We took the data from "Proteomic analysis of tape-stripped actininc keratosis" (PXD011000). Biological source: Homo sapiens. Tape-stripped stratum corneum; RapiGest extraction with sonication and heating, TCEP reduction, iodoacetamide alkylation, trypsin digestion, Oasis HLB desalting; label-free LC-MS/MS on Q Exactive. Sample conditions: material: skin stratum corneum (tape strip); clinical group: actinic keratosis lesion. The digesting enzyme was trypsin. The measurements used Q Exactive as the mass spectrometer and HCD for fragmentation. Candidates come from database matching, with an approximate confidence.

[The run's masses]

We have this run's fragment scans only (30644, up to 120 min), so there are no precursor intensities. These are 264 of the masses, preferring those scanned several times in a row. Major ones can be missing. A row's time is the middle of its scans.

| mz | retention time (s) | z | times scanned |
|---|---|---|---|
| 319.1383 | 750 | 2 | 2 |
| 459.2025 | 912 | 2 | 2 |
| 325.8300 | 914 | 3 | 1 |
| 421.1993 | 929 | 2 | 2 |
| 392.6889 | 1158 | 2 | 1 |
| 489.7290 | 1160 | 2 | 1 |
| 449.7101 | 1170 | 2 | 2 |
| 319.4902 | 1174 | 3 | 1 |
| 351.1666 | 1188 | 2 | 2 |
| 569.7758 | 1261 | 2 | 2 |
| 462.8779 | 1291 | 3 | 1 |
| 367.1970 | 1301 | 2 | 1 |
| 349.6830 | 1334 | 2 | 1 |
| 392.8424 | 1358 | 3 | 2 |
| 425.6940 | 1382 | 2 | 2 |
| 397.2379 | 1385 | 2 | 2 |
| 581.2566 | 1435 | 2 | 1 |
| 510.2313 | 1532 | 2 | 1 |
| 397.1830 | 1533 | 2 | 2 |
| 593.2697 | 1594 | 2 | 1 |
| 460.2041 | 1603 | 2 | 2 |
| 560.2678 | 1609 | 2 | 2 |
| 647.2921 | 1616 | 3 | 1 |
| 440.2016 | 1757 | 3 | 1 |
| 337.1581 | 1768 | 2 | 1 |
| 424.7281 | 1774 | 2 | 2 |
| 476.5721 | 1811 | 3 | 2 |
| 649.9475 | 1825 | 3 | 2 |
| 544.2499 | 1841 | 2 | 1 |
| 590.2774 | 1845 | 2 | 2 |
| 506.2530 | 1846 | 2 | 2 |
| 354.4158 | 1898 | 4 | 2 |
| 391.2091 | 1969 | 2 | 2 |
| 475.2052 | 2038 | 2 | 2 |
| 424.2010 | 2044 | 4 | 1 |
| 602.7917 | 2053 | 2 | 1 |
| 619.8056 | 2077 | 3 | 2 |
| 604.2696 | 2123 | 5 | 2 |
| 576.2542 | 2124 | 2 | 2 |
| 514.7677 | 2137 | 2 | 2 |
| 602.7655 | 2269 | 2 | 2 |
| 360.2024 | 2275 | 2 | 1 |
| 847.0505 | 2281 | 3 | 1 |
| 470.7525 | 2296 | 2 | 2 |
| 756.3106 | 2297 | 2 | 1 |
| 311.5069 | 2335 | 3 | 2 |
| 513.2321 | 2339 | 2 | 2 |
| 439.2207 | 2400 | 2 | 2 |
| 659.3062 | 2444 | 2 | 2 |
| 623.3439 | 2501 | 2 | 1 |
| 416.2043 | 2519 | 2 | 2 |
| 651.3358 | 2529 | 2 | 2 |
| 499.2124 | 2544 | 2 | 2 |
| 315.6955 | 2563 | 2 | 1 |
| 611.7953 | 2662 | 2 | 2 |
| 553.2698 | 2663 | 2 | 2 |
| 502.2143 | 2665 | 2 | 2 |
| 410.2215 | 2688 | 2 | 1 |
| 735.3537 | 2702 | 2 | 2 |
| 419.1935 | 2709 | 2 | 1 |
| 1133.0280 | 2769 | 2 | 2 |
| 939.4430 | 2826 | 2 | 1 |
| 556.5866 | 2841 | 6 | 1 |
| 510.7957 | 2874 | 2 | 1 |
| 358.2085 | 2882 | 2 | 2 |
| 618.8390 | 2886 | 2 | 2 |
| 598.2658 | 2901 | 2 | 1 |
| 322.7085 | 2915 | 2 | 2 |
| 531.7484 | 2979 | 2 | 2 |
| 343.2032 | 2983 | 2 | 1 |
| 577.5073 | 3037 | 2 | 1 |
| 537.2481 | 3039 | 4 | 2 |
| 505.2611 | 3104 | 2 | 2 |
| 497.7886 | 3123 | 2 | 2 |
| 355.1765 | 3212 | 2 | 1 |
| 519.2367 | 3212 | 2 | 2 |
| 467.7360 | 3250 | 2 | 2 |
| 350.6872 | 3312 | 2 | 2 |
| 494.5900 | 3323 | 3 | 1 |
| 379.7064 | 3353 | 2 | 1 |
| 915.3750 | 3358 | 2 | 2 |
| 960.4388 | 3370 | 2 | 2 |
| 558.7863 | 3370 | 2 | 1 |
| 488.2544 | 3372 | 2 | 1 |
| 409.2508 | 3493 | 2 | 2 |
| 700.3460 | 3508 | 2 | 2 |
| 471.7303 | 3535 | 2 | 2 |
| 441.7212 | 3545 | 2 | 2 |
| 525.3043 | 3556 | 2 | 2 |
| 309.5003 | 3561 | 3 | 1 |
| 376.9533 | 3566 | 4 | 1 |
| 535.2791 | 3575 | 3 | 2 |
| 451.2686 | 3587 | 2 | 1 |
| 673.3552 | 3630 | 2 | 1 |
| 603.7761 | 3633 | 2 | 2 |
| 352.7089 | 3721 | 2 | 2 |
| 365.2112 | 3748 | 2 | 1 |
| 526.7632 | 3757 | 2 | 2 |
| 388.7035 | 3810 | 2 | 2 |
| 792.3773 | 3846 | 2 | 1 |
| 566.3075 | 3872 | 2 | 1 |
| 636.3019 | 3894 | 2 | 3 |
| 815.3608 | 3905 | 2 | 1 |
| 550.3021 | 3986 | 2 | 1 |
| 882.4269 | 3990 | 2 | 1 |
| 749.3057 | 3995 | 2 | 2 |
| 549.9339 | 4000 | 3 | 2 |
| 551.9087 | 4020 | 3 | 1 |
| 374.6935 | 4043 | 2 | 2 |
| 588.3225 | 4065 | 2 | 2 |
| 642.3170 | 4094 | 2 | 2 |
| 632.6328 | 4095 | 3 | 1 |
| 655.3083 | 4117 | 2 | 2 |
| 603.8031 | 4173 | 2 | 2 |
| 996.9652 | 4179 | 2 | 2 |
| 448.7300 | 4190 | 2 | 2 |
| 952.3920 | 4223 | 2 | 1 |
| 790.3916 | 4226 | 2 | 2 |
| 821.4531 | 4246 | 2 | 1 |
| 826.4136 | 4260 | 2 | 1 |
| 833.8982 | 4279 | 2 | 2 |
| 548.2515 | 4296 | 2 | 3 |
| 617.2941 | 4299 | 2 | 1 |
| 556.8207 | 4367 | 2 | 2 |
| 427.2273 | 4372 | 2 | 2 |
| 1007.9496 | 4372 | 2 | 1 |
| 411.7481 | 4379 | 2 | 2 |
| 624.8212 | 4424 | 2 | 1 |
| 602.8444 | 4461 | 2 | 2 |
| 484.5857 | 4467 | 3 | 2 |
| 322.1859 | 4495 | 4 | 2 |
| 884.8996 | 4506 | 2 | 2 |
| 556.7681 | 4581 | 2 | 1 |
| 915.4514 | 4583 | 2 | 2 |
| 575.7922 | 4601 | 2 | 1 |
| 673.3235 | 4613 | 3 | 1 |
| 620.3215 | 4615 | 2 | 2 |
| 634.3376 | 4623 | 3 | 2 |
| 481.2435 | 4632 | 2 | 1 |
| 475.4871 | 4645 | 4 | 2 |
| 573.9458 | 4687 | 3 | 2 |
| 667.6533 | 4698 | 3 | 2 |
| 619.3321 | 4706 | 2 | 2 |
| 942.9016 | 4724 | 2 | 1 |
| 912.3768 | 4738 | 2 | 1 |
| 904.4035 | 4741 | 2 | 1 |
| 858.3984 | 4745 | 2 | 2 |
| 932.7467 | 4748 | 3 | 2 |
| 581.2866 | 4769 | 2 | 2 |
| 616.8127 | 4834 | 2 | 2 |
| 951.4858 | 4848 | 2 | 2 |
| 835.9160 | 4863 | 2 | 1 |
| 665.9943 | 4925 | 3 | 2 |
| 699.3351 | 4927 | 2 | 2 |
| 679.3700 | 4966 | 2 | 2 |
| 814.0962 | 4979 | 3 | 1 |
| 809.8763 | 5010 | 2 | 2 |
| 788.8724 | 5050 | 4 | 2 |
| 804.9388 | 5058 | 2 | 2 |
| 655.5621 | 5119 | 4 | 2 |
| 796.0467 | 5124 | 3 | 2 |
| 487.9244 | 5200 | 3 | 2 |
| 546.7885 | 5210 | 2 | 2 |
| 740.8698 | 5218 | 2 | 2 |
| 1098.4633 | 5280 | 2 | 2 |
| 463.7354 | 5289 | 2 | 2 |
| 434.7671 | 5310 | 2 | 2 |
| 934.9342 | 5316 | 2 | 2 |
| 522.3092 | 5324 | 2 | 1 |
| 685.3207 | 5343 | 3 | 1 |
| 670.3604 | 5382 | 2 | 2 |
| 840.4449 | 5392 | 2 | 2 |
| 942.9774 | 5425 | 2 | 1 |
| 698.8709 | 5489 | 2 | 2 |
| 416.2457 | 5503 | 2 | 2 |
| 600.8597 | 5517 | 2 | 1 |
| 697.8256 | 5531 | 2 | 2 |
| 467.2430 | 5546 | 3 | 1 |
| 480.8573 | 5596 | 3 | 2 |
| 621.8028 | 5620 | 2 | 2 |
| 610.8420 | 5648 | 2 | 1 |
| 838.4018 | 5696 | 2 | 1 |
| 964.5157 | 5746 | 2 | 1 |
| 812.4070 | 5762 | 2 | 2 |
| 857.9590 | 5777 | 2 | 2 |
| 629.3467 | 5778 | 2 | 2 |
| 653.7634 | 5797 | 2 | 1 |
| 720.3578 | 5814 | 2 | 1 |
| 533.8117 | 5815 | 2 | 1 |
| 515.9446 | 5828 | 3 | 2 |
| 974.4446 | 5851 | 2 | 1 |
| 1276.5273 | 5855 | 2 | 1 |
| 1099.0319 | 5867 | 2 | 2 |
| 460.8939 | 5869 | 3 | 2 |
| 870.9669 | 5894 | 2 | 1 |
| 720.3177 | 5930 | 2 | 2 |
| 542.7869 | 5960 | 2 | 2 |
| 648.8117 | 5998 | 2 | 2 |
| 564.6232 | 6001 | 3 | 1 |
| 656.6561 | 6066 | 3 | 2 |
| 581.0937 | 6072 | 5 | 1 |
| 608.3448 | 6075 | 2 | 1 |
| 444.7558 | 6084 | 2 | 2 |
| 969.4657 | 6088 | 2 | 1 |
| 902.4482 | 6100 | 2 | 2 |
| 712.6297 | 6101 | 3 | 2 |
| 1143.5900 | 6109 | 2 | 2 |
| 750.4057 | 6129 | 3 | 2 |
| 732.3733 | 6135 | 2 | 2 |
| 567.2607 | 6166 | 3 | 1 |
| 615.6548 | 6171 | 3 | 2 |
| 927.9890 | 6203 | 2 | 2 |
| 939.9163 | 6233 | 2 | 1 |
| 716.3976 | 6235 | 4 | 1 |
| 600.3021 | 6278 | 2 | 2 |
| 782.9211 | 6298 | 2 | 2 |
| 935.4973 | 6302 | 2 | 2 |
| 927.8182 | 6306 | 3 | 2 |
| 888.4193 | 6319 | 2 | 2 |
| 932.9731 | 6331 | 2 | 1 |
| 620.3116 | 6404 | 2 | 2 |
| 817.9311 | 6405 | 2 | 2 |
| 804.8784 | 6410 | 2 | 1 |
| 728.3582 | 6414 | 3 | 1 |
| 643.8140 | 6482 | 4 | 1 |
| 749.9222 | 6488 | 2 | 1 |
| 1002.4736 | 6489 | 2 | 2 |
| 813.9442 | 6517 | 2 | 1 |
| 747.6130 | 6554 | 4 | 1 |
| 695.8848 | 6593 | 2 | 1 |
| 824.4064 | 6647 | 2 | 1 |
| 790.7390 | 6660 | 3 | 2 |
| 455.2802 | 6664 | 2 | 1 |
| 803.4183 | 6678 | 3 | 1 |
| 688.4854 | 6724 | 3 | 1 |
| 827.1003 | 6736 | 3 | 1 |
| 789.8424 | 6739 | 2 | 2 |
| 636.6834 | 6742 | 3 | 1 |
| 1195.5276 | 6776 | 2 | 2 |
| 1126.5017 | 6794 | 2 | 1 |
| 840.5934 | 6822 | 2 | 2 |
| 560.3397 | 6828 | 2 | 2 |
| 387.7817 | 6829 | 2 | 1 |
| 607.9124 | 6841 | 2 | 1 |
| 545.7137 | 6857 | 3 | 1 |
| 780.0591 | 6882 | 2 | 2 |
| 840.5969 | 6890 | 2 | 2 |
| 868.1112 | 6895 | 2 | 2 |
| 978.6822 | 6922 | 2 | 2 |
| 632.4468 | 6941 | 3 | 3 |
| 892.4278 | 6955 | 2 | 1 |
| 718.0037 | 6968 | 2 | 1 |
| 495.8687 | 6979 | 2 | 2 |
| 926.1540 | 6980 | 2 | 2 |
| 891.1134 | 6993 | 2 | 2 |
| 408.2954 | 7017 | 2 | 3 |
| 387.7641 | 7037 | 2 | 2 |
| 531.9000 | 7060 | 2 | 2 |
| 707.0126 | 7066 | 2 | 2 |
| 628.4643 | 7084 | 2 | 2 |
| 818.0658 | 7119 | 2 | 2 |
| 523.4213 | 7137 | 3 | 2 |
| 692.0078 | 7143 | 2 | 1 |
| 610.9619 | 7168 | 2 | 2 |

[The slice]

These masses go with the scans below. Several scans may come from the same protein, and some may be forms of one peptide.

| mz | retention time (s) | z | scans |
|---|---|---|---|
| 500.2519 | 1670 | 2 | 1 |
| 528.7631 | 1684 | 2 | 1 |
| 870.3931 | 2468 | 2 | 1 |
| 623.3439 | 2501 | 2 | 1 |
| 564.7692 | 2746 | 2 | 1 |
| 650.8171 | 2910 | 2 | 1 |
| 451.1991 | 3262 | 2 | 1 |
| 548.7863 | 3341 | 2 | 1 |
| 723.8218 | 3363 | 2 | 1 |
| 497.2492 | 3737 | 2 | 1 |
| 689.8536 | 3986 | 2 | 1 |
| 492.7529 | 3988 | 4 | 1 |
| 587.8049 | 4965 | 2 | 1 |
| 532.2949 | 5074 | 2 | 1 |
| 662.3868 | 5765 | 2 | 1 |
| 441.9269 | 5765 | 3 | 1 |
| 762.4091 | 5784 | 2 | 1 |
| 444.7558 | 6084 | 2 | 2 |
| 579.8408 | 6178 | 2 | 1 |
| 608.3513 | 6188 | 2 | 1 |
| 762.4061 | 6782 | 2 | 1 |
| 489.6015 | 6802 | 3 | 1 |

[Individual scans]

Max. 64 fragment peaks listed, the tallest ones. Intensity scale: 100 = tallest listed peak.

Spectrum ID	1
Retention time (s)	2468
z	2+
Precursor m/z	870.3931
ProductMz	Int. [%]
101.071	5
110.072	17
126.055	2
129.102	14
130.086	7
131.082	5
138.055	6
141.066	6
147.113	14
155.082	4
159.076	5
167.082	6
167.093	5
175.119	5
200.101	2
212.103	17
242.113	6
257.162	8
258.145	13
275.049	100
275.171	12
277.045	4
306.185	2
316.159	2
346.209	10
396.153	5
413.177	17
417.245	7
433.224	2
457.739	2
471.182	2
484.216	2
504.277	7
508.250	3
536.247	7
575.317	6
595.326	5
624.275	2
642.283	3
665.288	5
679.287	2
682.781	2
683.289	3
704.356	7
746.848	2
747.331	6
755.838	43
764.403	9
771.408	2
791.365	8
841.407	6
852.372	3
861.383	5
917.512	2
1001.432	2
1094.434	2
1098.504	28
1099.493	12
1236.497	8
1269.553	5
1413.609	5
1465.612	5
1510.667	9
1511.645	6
Best match: ASAPGSGNPC[+57.0215]HEASAAQK
Estimated probability: 99%
Source protein: Dermcidin (DCD, P81605)
Annotation: 101.07 immonium Q, 110.07 immonium H, 129.10 y1-H2O, 130.09 y1-NH3, 131.08 a2, 141.07 b2-H2O, 147.11 y1, 155.08 PG internal, 159.08 b2, 200.10 AQ internal, 212.10 b3-H2O, 242.11 PGS internal, 257.16 y2-H2O, 258.15 y2-NH3, 275.17 y2, 346.21 y3, 413.18 PGSGN internal, 417.25 y4, 504.28 y5, 575.32 y6, 624.28 b8-H2O, 642.28 b8, 704.36 y7, 747.33 y15-NH3++, 755.84 y15++, 791.37 y16++, 841.41 y8, 861.38 p-H2O++, 1001.43 y9, 1098.50 y10, 1236.50 b13, 1269.55 y12, 1413.61 y14, 1465.61 b16, 1510.67 y15

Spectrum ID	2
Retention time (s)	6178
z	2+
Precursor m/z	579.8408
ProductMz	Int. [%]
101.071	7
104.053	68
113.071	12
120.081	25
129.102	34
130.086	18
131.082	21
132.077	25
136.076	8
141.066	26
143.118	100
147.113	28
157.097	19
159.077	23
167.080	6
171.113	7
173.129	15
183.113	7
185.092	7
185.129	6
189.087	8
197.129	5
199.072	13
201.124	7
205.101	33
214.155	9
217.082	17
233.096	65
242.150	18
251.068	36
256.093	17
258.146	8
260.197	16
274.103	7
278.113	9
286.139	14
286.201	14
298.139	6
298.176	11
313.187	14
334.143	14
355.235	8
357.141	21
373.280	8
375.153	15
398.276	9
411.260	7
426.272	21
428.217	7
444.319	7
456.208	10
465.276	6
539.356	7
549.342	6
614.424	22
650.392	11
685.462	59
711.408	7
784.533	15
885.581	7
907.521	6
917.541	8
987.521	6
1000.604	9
Best match: GTDTVAGLALIK
Estimated probability: 99%
Source protein: Nicotinamide phosphoribosyltransferase (NAMPT, P43490)
Annotation: 129.10 y1-H2O, 130.09 y1-NH3, 131.08 a2, 141.07 b2-H2O, 147.11 y1, 159.08 b2, 242.15 AGL internal, 256.09 b3-H2O, 260.20 y2, 274.10 b3, 313.19 AGLA internal, 355.24 GLAL internal, 357.14 b4-H2O, 373.28 y3, 375.15 b4, 444.32 y4, 456.21 b5-H2O, 614.42 y6, 685.46 y7, 784.53 y8, 885.58 y9, 1000.60 y10

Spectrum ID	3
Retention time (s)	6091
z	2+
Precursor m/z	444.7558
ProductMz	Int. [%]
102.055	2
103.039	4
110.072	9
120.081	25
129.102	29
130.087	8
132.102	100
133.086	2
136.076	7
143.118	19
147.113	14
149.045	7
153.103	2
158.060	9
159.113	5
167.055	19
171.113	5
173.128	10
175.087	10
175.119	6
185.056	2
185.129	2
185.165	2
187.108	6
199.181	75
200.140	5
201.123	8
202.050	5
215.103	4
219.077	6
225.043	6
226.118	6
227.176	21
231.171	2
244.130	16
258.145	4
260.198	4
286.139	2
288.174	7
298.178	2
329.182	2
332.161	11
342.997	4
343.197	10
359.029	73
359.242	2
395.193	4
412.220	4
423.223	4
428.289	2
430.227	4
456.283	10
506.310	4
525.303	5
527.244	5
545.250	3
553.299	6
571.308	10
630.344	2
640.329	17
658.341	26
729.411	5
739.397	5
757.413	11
Best match: KDVLDSVL
Estimated probability: 99%
Source protein: Dermcidin (DCD, P81605)
Annotation: 132.10 y1, 226.12 b2-H2O, 231.17 y2, 244.13 b2, 343.20 b3, 428.29 a4, 456.28 b4, 553.30 b5-H2O, 571.31 b5, 630.34 a6, 640.33 b6-H2O, 658.34 b6, 729.41 a7, 739.40 b7-H2O, 757.41 b7

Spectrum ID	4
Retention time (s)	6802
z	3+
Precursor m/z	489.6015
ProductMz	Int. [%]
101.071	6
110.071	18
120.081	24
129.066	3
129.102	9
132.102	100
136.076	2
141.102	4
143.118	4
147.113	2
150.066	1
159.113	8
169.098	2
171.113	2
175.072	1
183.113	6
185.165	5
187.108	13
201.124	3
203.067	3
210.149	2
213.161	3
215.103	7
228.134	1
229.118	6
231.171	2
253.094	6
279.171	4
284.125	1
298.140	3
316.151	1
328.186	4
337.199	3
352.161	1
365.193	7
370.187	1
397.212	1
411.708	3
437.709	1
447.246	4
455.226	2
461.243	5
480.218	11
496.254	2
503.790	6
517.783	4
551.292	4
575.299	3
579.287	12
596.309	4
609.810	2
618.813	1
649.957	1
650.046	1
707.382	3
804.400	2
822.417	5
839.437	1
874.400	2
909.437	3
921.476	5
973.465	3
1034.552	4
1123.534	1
Relative to scan 3, the neutral mass is about 578.29 Da heavier. Shared peaks include scan 3's y1 and y2. Moved by the same mass: that scan's b2 to 822.42 (b8 here), b3 to 921.48 (b9 here), b4 to 1034.55 (b10 here).
Best match: GAVHDVKDVLDSVL
Estimated probability: 99%
Source protein: Dermcidin (DCD, P81605)
Annotation: 101.07 a2, 110.07 immonium H, 129.07 b2, 132.10 y1, 143.12 AV-CO internal, 159.11 SV-CO internal, 169.10 SV-H2O internal, 171.11 AV internal, 175.07 DS-CO internal, 187.11 SV internal, 201.12 LD-CO internal, 203.07 DS internal, 213.16 y2-H2O, 215.10 DV internal, 228.13 b3, 229.12 LD internal, 231.17 y2, 253.09 HD internal, 298.14 LDS-H2O internal, 316.15 LDS internal, 328.19 DVL internal, 337.20 a4, 352.16 VHD internal, 365.19 b4, 411.71 b8++, 461.24 b9++, 480.22 b5, 517.78 b10++, 551.29 a6, 575.30 b11++, 579.29 b6, 609.81 b12-H2O++, 618.81 b12++, 707.38 b7, 804.40 b8-H2O, 822.42 b8, 921.48 b9, 1034.55 b10

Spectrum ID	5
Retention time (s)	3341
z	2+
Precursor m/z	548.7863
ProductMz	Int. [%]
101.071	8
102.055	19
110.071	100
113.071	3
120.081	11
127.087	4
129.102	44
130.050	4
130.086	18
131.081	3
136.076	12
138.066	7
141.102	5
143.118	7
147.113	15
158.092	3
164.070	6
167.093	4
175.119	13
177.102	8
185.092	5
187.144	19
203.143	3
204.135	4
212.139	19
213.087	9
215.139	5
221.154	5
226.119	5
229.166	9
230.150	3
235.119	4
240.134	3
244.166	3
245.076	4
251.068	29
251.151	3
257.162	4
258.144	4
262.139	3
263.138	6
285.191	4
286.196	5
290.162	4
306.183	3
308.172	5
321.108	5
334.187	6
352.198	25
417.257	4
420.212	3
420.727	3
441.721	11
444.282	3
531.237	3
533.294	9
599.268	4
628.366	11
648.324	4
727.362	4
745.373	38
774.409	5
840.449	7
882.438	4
Best match: TLHPDLGTDK
Estimated probability: 99%
Source protein: L-lactate dehydrogenase A chain (LDHA, P00338)
Annotation: 110.07 immonium H, 129.10 y1-H2O, 130.09 y1-NH3, 147.11 y1, 185.09 PD-CO internal, 187.14 a2, 213.09 PD internal, 215.14 b2, 235.12 HP internal, 251.15 LH internal, 258.14 y5-H2O++, 262.14 y2, 334.19 b3-H2O, 352.20 b3, 420.21 y4, 441.72 y8++, 533.29 y5, 599.27 PDLGTD internal, 648.32 y6, 727.36 y7-H2O, 745.37 y7, 882.44 y8

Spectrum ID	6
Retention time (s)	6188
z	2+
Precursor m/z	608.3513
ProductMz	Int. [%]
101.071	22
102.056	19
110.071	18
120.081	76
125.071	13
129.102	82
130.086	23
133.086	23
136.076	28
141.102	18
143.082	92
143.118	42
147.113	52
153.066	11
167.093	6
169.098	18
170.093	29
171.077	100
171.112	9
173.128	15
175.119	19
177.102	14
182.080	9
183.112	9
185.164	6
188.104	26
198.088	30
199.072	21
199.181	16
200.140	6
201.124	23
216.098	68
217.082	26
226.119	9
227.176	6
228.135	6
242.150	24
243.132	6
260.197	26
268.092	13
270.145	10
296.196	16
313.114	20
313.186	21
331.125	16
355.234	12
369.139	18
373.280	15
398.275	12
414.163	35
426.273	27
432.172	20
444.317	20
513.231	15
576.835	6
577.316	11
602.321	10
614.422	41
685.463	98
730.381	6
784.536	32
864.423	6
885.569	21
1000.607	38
Compared with scan 2, this peptide measures about 57.02 Da heavier. Shared peaks include scan 2's y2, y3, y4, y6, y7, y8, y9 and y10. Moved by the same mass: that scan's b2 to 216.10, b3 to 331.13, b4 to 432.17.
Best match: [+57.0215]-GTDTVAGLALIK
Estimated probability: 70%
Source protein: Nicotinamide phosphoribosyltransferase (NAMPT, P43490), if the peptide is right
Annotation: 129.10 y1-H2O, 130.09 y1-NH3, 147.11 y1, 188.10 a2, 198.09 b2-H2O, 216.10 b2, 228.14 VAG internal, 242.15 AGL internal, 260.20 y2, 313.11 b3-H2O, 313.19 AGLA internal, 331.13 b3, 355.23 GLAL internal, 373.28 y3, 414.16 b4-H2O, 432.17 b4, 444.32 y4, 513.23 b5-H2O, 614.42 y6, 685.46 y7, 784.54 y8, 885.57 y9, 1000.61 y10

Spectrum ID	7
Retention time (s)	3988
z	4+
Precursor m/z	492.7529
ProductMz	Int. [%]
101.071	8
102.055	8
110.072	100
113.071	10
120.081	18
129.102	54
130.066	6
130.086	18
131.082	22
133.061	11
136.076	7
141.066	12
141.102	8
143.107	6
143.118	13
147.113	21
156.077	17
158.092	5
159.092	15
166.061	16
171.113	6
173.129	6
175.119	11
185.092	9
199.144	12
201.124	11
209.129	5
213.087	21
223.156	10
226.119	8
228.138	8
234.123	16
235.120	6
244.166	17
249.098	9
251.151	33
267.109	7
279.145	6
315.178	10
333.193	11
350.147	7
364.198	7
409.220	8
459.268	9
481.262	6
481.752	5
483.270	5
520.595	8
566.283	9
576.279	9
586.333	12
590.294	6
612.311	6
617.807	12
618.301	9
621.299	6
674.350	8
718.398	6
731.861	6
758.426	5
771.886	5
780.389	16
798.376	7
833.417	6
Best match: [+57.0215]-TLHPDLGTDKDKEQWK
Estimated probability: 50%
Competing matches: TLH[+57.0215]PDLGTDKDKEQWK (prob. 20%)
Source protein: L-lactate dehydrogenase A chain (LDHA, P00338), if the peptide is right
Annotation, assuming the first: 101.07 immonium Q, 102.06 immonium E, 110.07 immonium H, 129.10 y1-H2O, 130.09 y1-NH3, 131.08 a1, 147.11 y1, 159.09 immonium W, 244.17 a2, 333.19 y2, 350.15 HPD internal, 409.22 b3, 481.26 y7++, 520.60 y13+++, 566.28 y14+++, 590.29 y4, 617.81 y10++, 621.30 b5, 674.35 y11++, 731.86 y12++, 780.39 y13++, 833.42 y6

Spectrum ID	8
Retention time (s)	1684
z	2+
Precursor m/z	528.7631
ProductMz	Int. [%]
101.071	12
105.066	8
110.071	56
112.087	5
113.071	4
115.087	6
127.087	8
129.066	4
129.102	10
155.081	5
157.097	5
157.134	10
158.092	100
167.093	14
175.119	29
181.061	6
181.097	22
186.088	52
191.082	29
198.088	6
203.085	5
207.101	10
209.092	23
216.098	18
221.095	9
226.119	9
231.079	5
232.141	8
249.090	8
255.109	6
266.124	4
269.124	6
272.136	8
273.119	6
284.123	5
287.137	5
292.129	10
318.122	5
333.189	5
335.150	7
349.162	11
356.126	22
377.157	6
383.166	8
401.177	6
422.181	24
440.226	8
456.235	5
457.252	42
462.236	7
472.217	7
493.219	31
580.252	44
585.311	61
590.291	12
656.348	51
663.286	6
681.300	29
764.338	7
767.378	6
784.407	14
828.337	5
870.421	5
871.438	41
Best match: [+57.0215]-GASQAGAPQGR
Estimated probability: 70%
Source protein: Gelsolin (GSN, P06396), if the peptide is right
Annotation: 101.07 immonium Q, 112.09 immonium R-NH3, 129.07 AG internal, 158.09 a2, 175.12 y1, 186.09 b2, 198.09 SQ-H2O internal, 216.10 SQ internal, 226.12 PQ internal, 232.14 y2, 255.11 b3-H2O, 269.12 ASQ-H2O internal, 273.12 b3, 287.14 ASQ internal, 383.17 b4-H2O, 401.18 b4, 440.23 y4-NH3, 457.25 y4, 472.22 b5, 585.31 y6, 656.35 y7, 767.38 y8-NH3, 784.41 y8, 871.44 y9

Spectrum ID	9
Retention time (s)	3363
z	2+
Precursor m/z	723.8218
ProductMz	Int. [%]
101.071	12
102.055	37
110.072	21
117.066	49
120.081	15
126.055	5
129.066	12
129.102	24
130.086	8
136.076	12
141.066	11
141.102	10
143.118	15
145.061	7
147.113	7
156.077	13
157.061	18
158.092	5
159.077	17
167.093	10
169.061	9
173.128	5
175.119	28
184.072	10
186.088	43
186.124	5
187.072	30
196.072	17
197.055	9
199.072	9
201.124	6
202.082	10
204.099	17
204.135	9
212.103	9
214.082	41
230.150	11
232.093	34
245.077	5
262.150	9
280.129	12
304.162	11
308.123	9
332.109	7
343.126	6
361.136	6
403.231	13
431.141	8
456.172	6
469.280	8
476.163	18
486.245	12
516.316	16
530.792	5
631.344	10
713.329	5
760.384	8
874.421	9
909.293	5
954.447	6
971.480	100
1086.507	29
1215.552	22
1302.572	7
Best match: [+57.0215]-SSEDPNEDIVER
Estimated probability: 90%
Source protein: Immunoglobulin J chain (JCHAIN, P01591)
Annotation: 102.06 immonium E, 117.07 a1, 145.06 b1, 158.09 y1-NH3, 175.12 y1, 204.10 a2, 212.10 PN internal, 214.08 b2-H2O, 232.09 b2, 245.08 ED internal, 304.16 y2, 332.11 SED internal, 343.13 b3-H2O, 361.14 b3, 403.23 y3, 456.17 EDPN internal, 476.16 b4, 486.25 y8++, 516.32 y4, 631.34 y5, 760.38 y6, 874.42 y7, 954.45 y8-NH3, 971.48 y8, 1086.51 y9, 1215.55 y10, 1302.57 y11

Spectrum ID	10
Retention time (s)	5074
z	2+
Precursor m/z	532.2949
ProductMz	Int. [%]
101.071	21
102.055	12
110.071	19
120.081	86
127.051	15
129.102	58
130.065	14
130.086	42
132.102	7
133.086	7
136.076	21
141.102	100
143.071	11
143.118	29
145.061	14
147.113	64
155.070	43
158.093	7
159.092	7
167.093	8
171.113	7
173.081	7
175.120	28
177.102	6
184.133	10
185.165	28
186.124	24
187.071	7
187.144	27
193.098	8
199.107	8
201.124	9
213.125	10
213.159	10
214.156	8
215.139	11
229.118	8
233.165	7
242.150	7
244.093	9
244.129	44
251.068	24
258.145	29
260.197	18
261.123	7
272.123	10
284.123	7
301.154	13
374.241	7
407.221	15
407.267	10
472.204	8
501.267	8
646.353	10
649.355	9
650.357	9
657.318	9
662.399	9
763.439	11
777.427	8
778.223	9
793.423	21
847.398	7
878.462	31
Best match: [+57.0215]-DKIQDFLK
Estimated probability: 65%
Competing matches: D[+57.0215]KIQDFLK (prob. 5%)
Source protein: DNA primase large subunit (PRIM2, P49643), if the peptide is right
Annotation, assuming the first: 101.07 immonium Q, 120.08 immonium F, 129.10 y1-H2O, 130.09 y1-NH3, 145.06 a1, 147.11 y1, 260.20 y2, 284.12 b2-NH3, 301.15 b2, 407.27 y3, 650.36 y5, 657.32 b5, 763.44 y6

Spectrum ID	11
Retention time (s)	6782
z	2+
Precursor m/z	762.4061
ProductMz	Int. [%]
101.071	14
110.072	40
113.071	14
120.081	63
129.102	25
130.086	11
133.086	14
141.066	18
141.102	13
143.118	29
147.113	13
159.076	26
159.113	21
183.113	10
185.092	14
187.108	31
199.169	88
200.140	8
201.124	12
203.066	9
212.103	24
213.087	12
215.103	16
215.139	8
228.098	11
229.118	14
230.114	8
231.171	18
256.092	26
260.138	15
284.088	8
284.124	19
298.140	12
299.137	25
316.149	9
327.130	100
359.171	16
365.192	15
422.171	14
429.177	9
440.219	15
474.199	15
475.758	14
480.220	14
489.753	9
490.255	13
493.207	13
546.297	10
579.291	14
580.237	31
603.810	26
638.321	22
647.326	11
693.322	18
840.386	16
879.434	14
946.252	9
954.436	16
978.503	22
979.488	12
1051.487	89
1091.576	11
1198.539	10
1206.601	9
Best match: GAVHDVKD[+57.0215]VLDSVL
Estimated probability: 45%
Competing matches: GAVHDVK[+57.0215]DVLDSVL (prob. 25%)
Source protein: Dermcidin (DCD, P81605), if the peptide is right
Annotation, assuming the first: 101.07 a2, 110.07 immonium H, 200.14 a3, 231.17 y2, 298.14 LDS-H2O internal, 316.15 LDS internal, 365.19 b4, 440.22 b8++, 480.22 b5, 489.75 b9++, 546.30 b10++, 579.29 b6, 603.81 b11++, 638.32 b12-H2O++, 647.33 b12++, 879.43 b8, 978.50 b9, 1091.58 b10, 1206.60 b11

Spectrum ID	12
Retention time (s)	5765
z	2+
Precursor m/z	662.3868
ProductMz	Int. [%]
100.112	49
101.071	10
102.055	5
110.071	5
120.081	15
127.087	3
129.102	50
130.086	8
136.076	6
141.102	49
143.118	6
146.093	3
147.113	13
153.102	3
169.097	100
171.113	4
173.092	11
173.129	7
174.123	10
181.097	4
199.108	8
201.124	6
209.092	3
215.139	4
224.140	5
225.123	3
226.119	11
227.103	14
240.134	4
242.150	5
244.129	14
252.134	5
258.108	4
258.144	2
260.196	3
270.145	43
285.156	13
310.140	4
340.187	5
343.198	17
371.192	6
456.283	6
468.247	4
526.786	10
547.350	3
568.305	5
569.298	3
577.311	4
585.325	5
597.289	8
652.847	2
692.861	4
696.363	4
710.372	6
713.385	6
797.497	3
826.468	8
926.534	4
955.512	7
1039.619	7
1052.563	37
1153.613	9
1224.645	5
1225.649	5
Best match: [+57.0215]-VQIEHISSLIK
Estimated probability: 75%
Source protein: 26S proteasome non-ATPase regulatory subunit 11 (PSMD11, O00231), if the peptide is right
Annotation: 101.07 immonium Q, 102.06 immonium E, 110.07 immonium H, 129.10 a1, 130.09 y1-NH3, 147.11 y1, 260.20 y2, 285.16 b2, 547.35 y5, 797.50 y7, 926.53 y8, 1039.62 y9

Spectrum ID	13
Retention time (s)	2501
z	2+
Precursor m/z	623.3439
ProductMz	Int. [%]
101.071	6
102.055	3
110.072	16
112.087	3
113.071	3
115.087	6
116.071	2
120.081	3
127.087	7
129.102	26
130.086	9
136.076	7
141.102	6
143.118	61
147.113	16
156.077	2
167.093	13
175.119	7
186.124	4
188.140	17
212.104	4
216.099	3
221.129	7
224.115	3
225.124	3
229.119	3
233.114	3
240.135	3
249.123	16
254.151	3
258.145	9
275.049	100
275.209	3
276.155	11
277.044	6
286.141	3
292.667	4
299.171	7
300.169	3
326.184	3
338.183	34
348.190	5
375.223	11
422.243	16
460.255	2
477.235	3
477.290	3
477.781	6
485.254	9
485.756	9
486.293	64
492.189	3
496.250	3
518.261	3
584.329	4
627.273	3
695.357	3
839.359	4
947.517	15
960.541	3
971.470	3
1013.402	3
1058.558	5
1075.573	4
Best match: [+57.0215]-LQSQTENLKK
Estimated probability: 40%
Source protein: Keratin, type II cytoskeletal 78 (KRT78, Q8N1N4) (or a close relative), if the peptide is right
Annotation: 101.07 immonium Q, 102.06 immonium E, 129.10 y1-H2O, 130.09 y1-NH3, 143.12 a1, 147.11 y1, 275.21 y2, 299.17 b2, 496.25 b4-H2O, 947.52 y8, 971.47 b8, 1058.56 y9-NH3, 1075.57 y9

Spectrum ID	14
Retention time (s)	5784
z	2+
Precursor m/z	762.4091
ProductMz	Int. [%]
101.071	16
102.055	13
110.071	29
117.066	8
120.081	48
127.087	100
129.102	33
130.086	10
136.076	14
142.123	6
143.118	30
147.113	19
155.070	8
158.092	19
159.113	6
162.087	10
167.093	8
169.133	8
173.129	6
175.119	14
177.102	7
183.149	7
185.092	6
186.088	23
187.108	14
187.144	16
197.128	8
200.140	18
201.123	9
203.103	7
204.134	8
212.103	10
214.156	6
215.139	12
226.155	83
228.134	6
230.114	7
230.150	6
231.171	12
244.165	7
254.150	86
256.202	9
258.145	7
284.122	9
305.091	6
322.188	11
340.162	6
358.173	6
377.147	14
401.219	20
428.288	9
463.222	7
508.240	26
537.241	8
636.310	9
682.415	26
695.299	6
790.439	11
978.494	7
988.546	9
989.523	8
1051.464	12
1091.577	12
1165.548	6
Best match: [+57.0215]-GAVHDVKDVLDSVL
Estimated probability: 25%
Competing matches: GAVH[+57.0215]DVKDVLDSVL (prob. 15%)
Source protein: Dermcidin (DCD, P81605), if the peptide is right
Annotation, assuming the first: 110.07 immonium H, 158.09 a2, 186.09 b2, 231.17 y2, 537.24 b5, 636.31 b6, 978.49 b9, 1091.58 b10

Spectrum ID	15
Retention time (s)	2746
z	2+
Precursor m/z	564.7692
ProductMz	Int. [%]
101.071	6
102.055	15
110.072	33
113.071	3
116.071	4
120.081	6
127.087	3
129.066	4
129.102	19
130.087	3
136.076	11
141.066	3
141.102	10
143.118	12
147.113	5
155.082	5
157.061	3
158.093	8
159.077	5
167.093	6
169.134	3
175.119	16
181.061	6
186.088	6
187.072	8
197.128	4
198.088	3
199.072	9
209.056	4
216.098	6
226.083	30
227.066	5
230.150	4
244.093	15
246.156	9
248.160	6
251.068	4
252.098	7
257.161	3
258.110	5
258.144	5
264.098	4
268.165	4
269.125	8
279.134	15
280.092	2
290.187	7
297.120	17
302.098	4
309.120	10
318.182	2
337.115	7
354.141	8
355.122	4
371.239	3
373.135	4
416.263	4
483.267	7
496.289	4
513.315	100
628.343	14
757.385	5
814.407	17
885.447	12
Best match: ENAGEDPGLAR
Estimated probability: 99%
Source protein: Dermcidin (DCD, P81605)
Annotation: 101.07 AG-CO internal, 102.06 a1, 127.09 PG-CO internal, 129.07 AG internal, 155.08 PG internal, 158.09 y1-NH3, 159.08 GE-CO internal, 175.12 y1, 186.09 NA internal, 187.07 GE internal, 216.10 a2, 226.08 b2-H2O, 227.07 b2-NH3, 244.09 b2, 246.16 y2, 257.16 y5++, 258.11 AGE internal, 268.17 PGL internal, 297.12 b3-H2O, 302.10 GED internal, 354.14 b4-H2O, 355.12 b4-NH3, 373.14 AGED internal, 416.26 y4, 496.29 y5-NH3, 513.32 y5, 628.34 y6, 757.39 y7, 814.41 y8, 885.45 y9

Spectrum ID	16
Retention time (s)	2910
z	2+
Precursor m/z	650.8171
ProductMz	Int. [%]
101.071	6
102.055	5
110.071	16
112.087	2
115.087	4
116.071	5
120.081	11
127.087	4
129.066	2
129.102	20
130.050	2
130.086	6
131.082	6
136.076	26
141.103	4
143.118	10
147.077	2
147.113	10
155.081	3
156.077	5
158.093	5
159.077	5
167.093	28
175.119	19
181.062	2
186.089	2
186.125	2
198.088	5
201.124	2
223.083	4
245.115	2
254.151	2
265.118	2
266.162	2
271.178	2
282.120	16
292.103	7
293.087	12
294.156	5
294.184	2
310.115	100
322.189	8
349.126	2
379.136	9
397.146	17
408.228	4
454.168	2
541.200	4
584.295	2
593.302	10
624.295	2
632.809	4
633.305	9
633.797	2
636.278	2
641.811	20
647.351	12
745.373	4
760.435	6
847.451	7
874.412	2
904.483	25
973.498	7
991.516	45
Best match: DH[+57.0215]SGSLGSSQLR
Estimated probability: 70%
Source protein: Calpain small subunit 2 (CAPNS2, Q96L46), if the peptide is right
Annotation: 101.07 immonium Q, 110.07 immonium H, 112.09 immonium R-NH3, 158.09 y1-NH3, 175.12 y1, 201.12 SL internal, 271.18 y2-NH3, 282.12 a2, 292.10 b2-H2O, 310.12 b2, 379.14 b3-H2O, 397.15 b3, 454.17 b4, 541.20 b5, 584.30 y11-H2O++, 593.30 y11++, 636.28 b6-H2O, 641.81 p-H2O++, 647.35 y6, 760.44 y7, 904.48 y9, 973.50 y10-H2O, 991.52 y10

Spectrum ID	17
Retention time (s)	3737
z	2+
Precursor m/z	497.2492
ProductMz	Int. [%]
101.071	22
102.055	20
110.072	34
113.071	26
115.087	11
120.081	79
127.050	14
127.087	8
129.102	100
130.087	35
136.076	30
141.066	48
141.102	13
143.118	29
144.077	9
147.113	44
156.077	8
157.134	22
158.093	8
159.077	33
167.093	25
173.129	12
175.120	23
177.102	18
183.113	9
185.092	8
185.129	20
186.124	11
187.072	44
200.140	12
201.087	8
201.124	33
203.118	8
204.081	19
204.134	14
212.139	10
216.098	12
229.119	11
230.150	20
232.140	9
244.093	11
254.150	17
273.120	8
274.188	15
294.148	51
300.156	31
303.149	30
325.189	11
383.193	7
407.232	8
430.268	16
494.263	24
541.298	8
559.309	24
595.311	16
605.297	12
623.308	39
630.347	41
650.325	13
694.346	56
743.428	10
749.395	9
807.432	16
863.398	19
Best match: ADLAESIM[+15.9949]K
Estimated probability: 99%
Source protein: L-lactate dehydrogenase A chain (LDHA, P00338)
Annotation: 102.06 immonium E, 129.10 y1-H2O, 130.09 y1-NH3, 147.11 y1, 159.08 a2, 187.07 b2, 230.15 y2-CH4SO, 294.15 y2, 300.16 b3, 303.15 y5-H2O++, 407.23 y3, 430.27 y4-CH4SO, 494.26 y4, 559.31 y5-CH4SO, 605.30 y5-H2O, 623.31 y5, 630.35 y6-CH4SO, 694.35 y6, 743.43 y7-CH4SO, 807.43 y7

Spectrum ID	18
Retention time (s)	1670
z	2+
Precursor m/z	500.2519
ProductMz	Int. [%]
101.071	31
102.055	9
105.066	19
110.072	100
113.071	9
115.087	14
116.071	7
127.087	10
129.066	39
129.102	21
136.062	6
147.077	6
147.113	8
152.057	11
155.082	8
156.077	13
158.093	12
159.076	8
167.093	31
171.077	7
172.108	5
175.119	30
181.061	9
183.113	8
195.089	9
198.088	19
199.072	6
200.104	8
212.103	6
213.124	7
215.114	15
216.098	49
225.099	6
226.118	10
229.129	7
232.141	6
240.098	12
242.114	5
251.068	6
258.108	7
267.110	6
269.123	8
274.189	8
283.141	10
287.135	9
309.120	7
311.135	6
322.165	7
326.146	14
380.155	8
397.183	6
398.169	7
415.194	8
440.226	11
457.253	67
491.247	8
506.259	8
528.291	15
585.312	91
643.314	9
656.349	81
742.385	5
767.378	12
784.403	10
Best match: GASQAGAPQGR
Estimated probability: 99%
Source protein: Gelsolin (GSN, P06396)
Annotation: 101.07 a2, 129.07 b2, 158.09 y1-NH3, 159.08 AS internal, 172.11 QA-CO internal, 175.12 y1, 198.09 b3-H2O, 200.10 QA internal, 215.11 y2-NH3, 216.10 b3, 226.12 PQ internal, 232.14 y2, 269.12 ASQ-H2O internal, 283.14 PQG internal, 287.14 ASQ internal, 326.15 b4-H2O, 397.18 b5-H2O, 398.17 b5-NH3, 415.19 b5, 440.23 y4-NH3, 457.25 y4, 491.25 p-H2O++, 528.29 y5, 585.31 y6, 656.35 y7, 767.38 y8-NH3, 784.40 y8

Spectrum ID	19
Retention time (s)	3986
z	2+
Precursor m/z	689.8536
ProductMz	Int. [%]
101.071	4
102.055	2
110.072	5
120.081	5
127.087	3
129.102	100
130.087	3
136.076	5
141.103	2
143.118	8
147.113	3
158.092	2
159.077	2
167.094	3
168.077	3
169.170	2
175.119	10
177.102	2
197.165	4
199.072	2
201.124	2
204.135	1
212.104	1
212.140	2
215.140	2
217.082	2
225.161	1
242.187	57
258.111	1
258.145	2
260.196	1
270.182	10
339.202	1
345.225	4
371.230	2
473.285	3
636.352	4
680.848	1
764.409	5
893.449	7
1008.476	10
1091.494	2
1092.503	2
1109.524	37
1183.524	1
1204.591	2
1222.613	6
Best match: [+57.0215]-VLTDEQYQAVR
Estimated probability: 85%
Source protein: Apoptosis-associated speck-like protein containing a CARD (PYCARD, Q9ULZ3)
Annotation: 101.07 immonium Q, 102.06 immonium E, 129.10 a1, 136.08 immonium Y, 158.09 y1-NH3, 175.12 y1, 199.07 TD-H2O internal, 215.14 LT internal, 217.08 TD internal, 242.19 a2, 258.11 EQ internal, 270.18 b2, 345.23 y3, 371.23 b3, 473.29 y4, 636.35 y5, 680.85 p-H2O++, 764.41 y6, 893.45 y7, 1008.48 y8, 1092.50 y9-NH3, 1109.52 y9, 1204.59 b10, 1222.61 y10

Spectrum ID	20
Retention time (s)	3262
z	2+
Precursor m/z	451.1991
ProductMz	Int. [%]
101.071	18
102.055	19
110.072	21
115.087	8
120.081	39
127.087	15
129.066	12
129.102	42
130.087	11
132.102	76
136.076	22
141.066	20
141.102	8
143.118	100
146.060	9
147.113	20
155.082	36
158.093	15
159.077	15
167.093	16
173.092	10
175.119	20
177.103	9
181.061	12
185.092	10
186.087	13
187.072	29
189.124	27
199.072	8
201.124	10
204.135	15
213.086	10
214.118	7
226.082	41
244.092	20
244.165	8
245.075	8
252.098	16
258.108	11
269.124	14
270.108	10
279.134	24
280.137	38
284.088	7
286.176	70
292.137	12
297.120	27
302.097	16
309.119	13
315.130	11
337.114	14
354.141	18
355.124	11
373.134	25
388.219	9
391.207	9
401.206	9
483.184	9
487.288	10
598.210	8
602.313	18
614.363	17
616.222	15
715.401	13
Relative to scan 15, the neutral mass is about 227.14 Da lighter. Recurring here: that scan's b2. Moved by the same mass: scan 15's y4 to 189.12 (y2 here), y5 to 286.18 (y3 here), y6 to 401.21 (y4 here).
Best match: ENAGEDPGL
Estimated probability: 99%
Source protein: Dermcidin (DCD, P81605)
Annotation: 102.06 a1, 132.10 y1, 189.12 y2, 226.08 b2-H2O, 244.09 b2, 258.11 AGE internal, 270.11 DPG internal, 284.09 GED-H2O internal, 286.18 y3, 297.12 b3-H2O, 302.10 GED internal, 315.13 b3, 354.14 b4-H2O, 355.12 b4-NH3, 373.13 AGED internal, 401.21 y4, 483.18 b5-H2O, 598.21 b6-H2O, 616.22 b6

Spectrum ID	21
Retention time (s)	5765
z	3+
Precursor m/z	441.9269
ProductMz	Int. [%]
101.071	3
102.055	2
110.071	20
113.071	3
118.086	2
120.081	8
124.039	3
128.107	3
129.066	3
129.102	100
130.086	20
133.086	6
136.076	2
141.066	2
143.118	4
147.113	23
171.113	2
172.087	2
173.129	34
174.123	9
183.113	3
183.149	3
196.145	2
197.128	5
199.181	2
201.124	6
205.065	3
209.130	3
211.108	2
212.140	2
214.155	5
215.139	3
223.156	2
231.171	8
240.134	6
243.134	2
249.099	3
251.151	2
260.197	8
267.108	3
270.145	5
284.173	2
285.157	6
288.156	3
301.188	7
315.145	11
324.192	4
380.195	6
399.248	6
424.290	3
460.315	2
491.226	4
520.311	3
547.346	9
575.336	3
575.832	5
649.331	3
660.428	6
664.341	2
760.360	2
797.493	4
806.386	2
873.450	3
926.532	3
Best match: [+57.0215]-VQIEHISSLIK
Estimated probability: 75%
Source protein: 26S proteasome non-ATPase regulatory subunit 11 (PSMD11, O00231), if the peptide is right
Annotation: 101.07 immonium Q, 102.06 immonium E, 110.07 immonium H, 129.10 a1, 130.09 y1-NH3, 147.11 y1, 173.13 IS-CO internal, 183.11 IS-H2O internal, 201.12 IS internal, 215.14 IE-CO internal, 223.16 HI-CO internal, 243.13 IE internal, 249.10 EH-H2O internal, 251.15 HI internal, 260.20 y2, 267.11 EH internal, 270.15 ISS-H2O internal, 285.16 b2, 288.16 ISS internal, 380.20 IEH internal, 399.25 y7++, 460.32 y4, 520.31 y9++, 547.35 y5, 575.34 y10-H2O++, 575.83 y10-NH3++, 660.43 y6, 664.34 b5, 797.49 y7, 926.53 y8

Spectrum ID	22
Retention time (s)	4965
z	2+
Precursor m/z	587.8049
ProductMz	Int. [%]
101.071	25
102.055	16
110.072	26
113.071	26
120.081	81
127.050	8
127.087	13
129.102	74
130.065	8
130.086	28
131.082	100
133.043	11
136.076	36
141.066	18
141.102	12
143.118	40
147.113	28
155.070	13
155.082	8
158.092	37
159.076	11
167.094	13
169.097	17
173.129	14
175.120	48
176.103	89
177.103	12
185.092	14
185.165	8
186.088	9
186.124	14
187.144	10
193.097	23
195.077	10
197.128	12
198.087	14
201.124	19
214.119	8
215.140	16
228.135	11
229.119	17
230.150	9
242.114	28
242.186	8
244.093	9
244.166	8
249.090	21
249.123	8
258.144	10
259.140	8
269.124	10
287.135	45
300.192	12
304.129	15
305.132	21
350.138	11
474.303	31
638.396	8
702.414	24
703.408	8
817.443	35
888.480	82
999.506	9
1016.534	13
Best match: unknown

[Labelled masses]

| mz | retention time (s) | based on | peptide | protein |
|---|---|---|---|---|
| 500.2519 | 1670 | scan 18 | GASQAGAPQGR | GSN |
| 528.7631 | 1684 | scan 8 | [+57.0215]-GASQAGAPQGR (uncertain) | GSN, if the peptide is right |
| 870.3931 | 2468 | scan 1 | ASAPGSGNPC[+57.0215]HEASAAQK | DCD |
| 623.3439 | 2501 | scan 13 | [+57.0215]-LQSQTENLKK (only a guess) | KRT78 (or a close relative), if the peptide is right |
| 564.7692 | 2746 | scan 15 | ENAGEDPGLAR | DCD |
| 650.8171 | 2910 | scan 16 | DH[+57.0215]SGSLGSSQLR (uncertain) | CAPNS2, if the peptide is right |
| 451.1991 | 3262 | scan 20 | ENAGEDPGL | DCD |
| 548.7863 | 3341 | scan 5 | TLHPDLGTDK | LDHA |
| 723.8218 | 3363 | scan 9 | [+57.0215]-SSEDPNEDIVER | JCHAIN |
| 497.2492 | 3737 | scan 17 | ADLAESIM[+15.9949]K | LDHA |
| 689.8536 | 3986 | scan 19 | [+57.0215]-VLTDEQYQAVR | PYCARD |
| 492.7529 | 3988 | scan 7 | [+57.0215]-TLHPDLGTDKDKEQWK (only a guess) | LDHA, if the peptide is right |
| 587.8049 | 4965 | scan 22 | unassigned | - |
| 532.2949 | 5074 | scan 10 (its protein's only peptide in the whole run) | [+57.0215]-DKIQDFLK (uncertain) | PRIM2, if the peptide is right (rests on one peptide) |
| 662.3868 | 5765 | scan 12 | [+57.0215]-VQIEHISSLIK (uncertain) | PSMD11, if the peptide is right |
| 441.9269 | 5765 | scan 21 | [+57.0215]-VQIEHISSLIK (uncertain) | PSMD11, if the peptide is right |
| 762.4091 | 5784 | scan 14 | [+57.0215]-GAVHDVKDVLDSVL (only a guess) | DCD, if the peptide is right |
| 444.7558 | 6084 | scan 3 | KDVLDSVL | DCD |
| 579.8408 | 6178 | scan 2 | GTDTVAGLALIK | NAMPT |
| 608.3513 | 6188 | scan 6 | [+57.0215]-GTDTVAGLALIK (uncertain) | NAMPT, if the peptide is right |
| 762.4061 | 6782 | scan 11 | GAVHDVKD[+57.0215]VLDSVL (only a guess) | DCD, if the peptide is right |
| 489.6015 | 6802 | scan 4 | GAVHDVKDVLDSVL | DCD |

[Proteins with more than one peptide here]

- Scans 1, 3, 4, 15 and 20: 5 peptides of Dermcidin (DCD, P81605). These scans cover residues 25-53 and 97-110 of its 110 residues. Scans 11 and 14 may belong here too.
- Scans 5 and 17: 2 peptides of L-lactate dehydrogenase A chain (LDHA, P00338). These scans cover residues 213-222 and 257-265 of its 332 residues. Scan 7 may belong here too.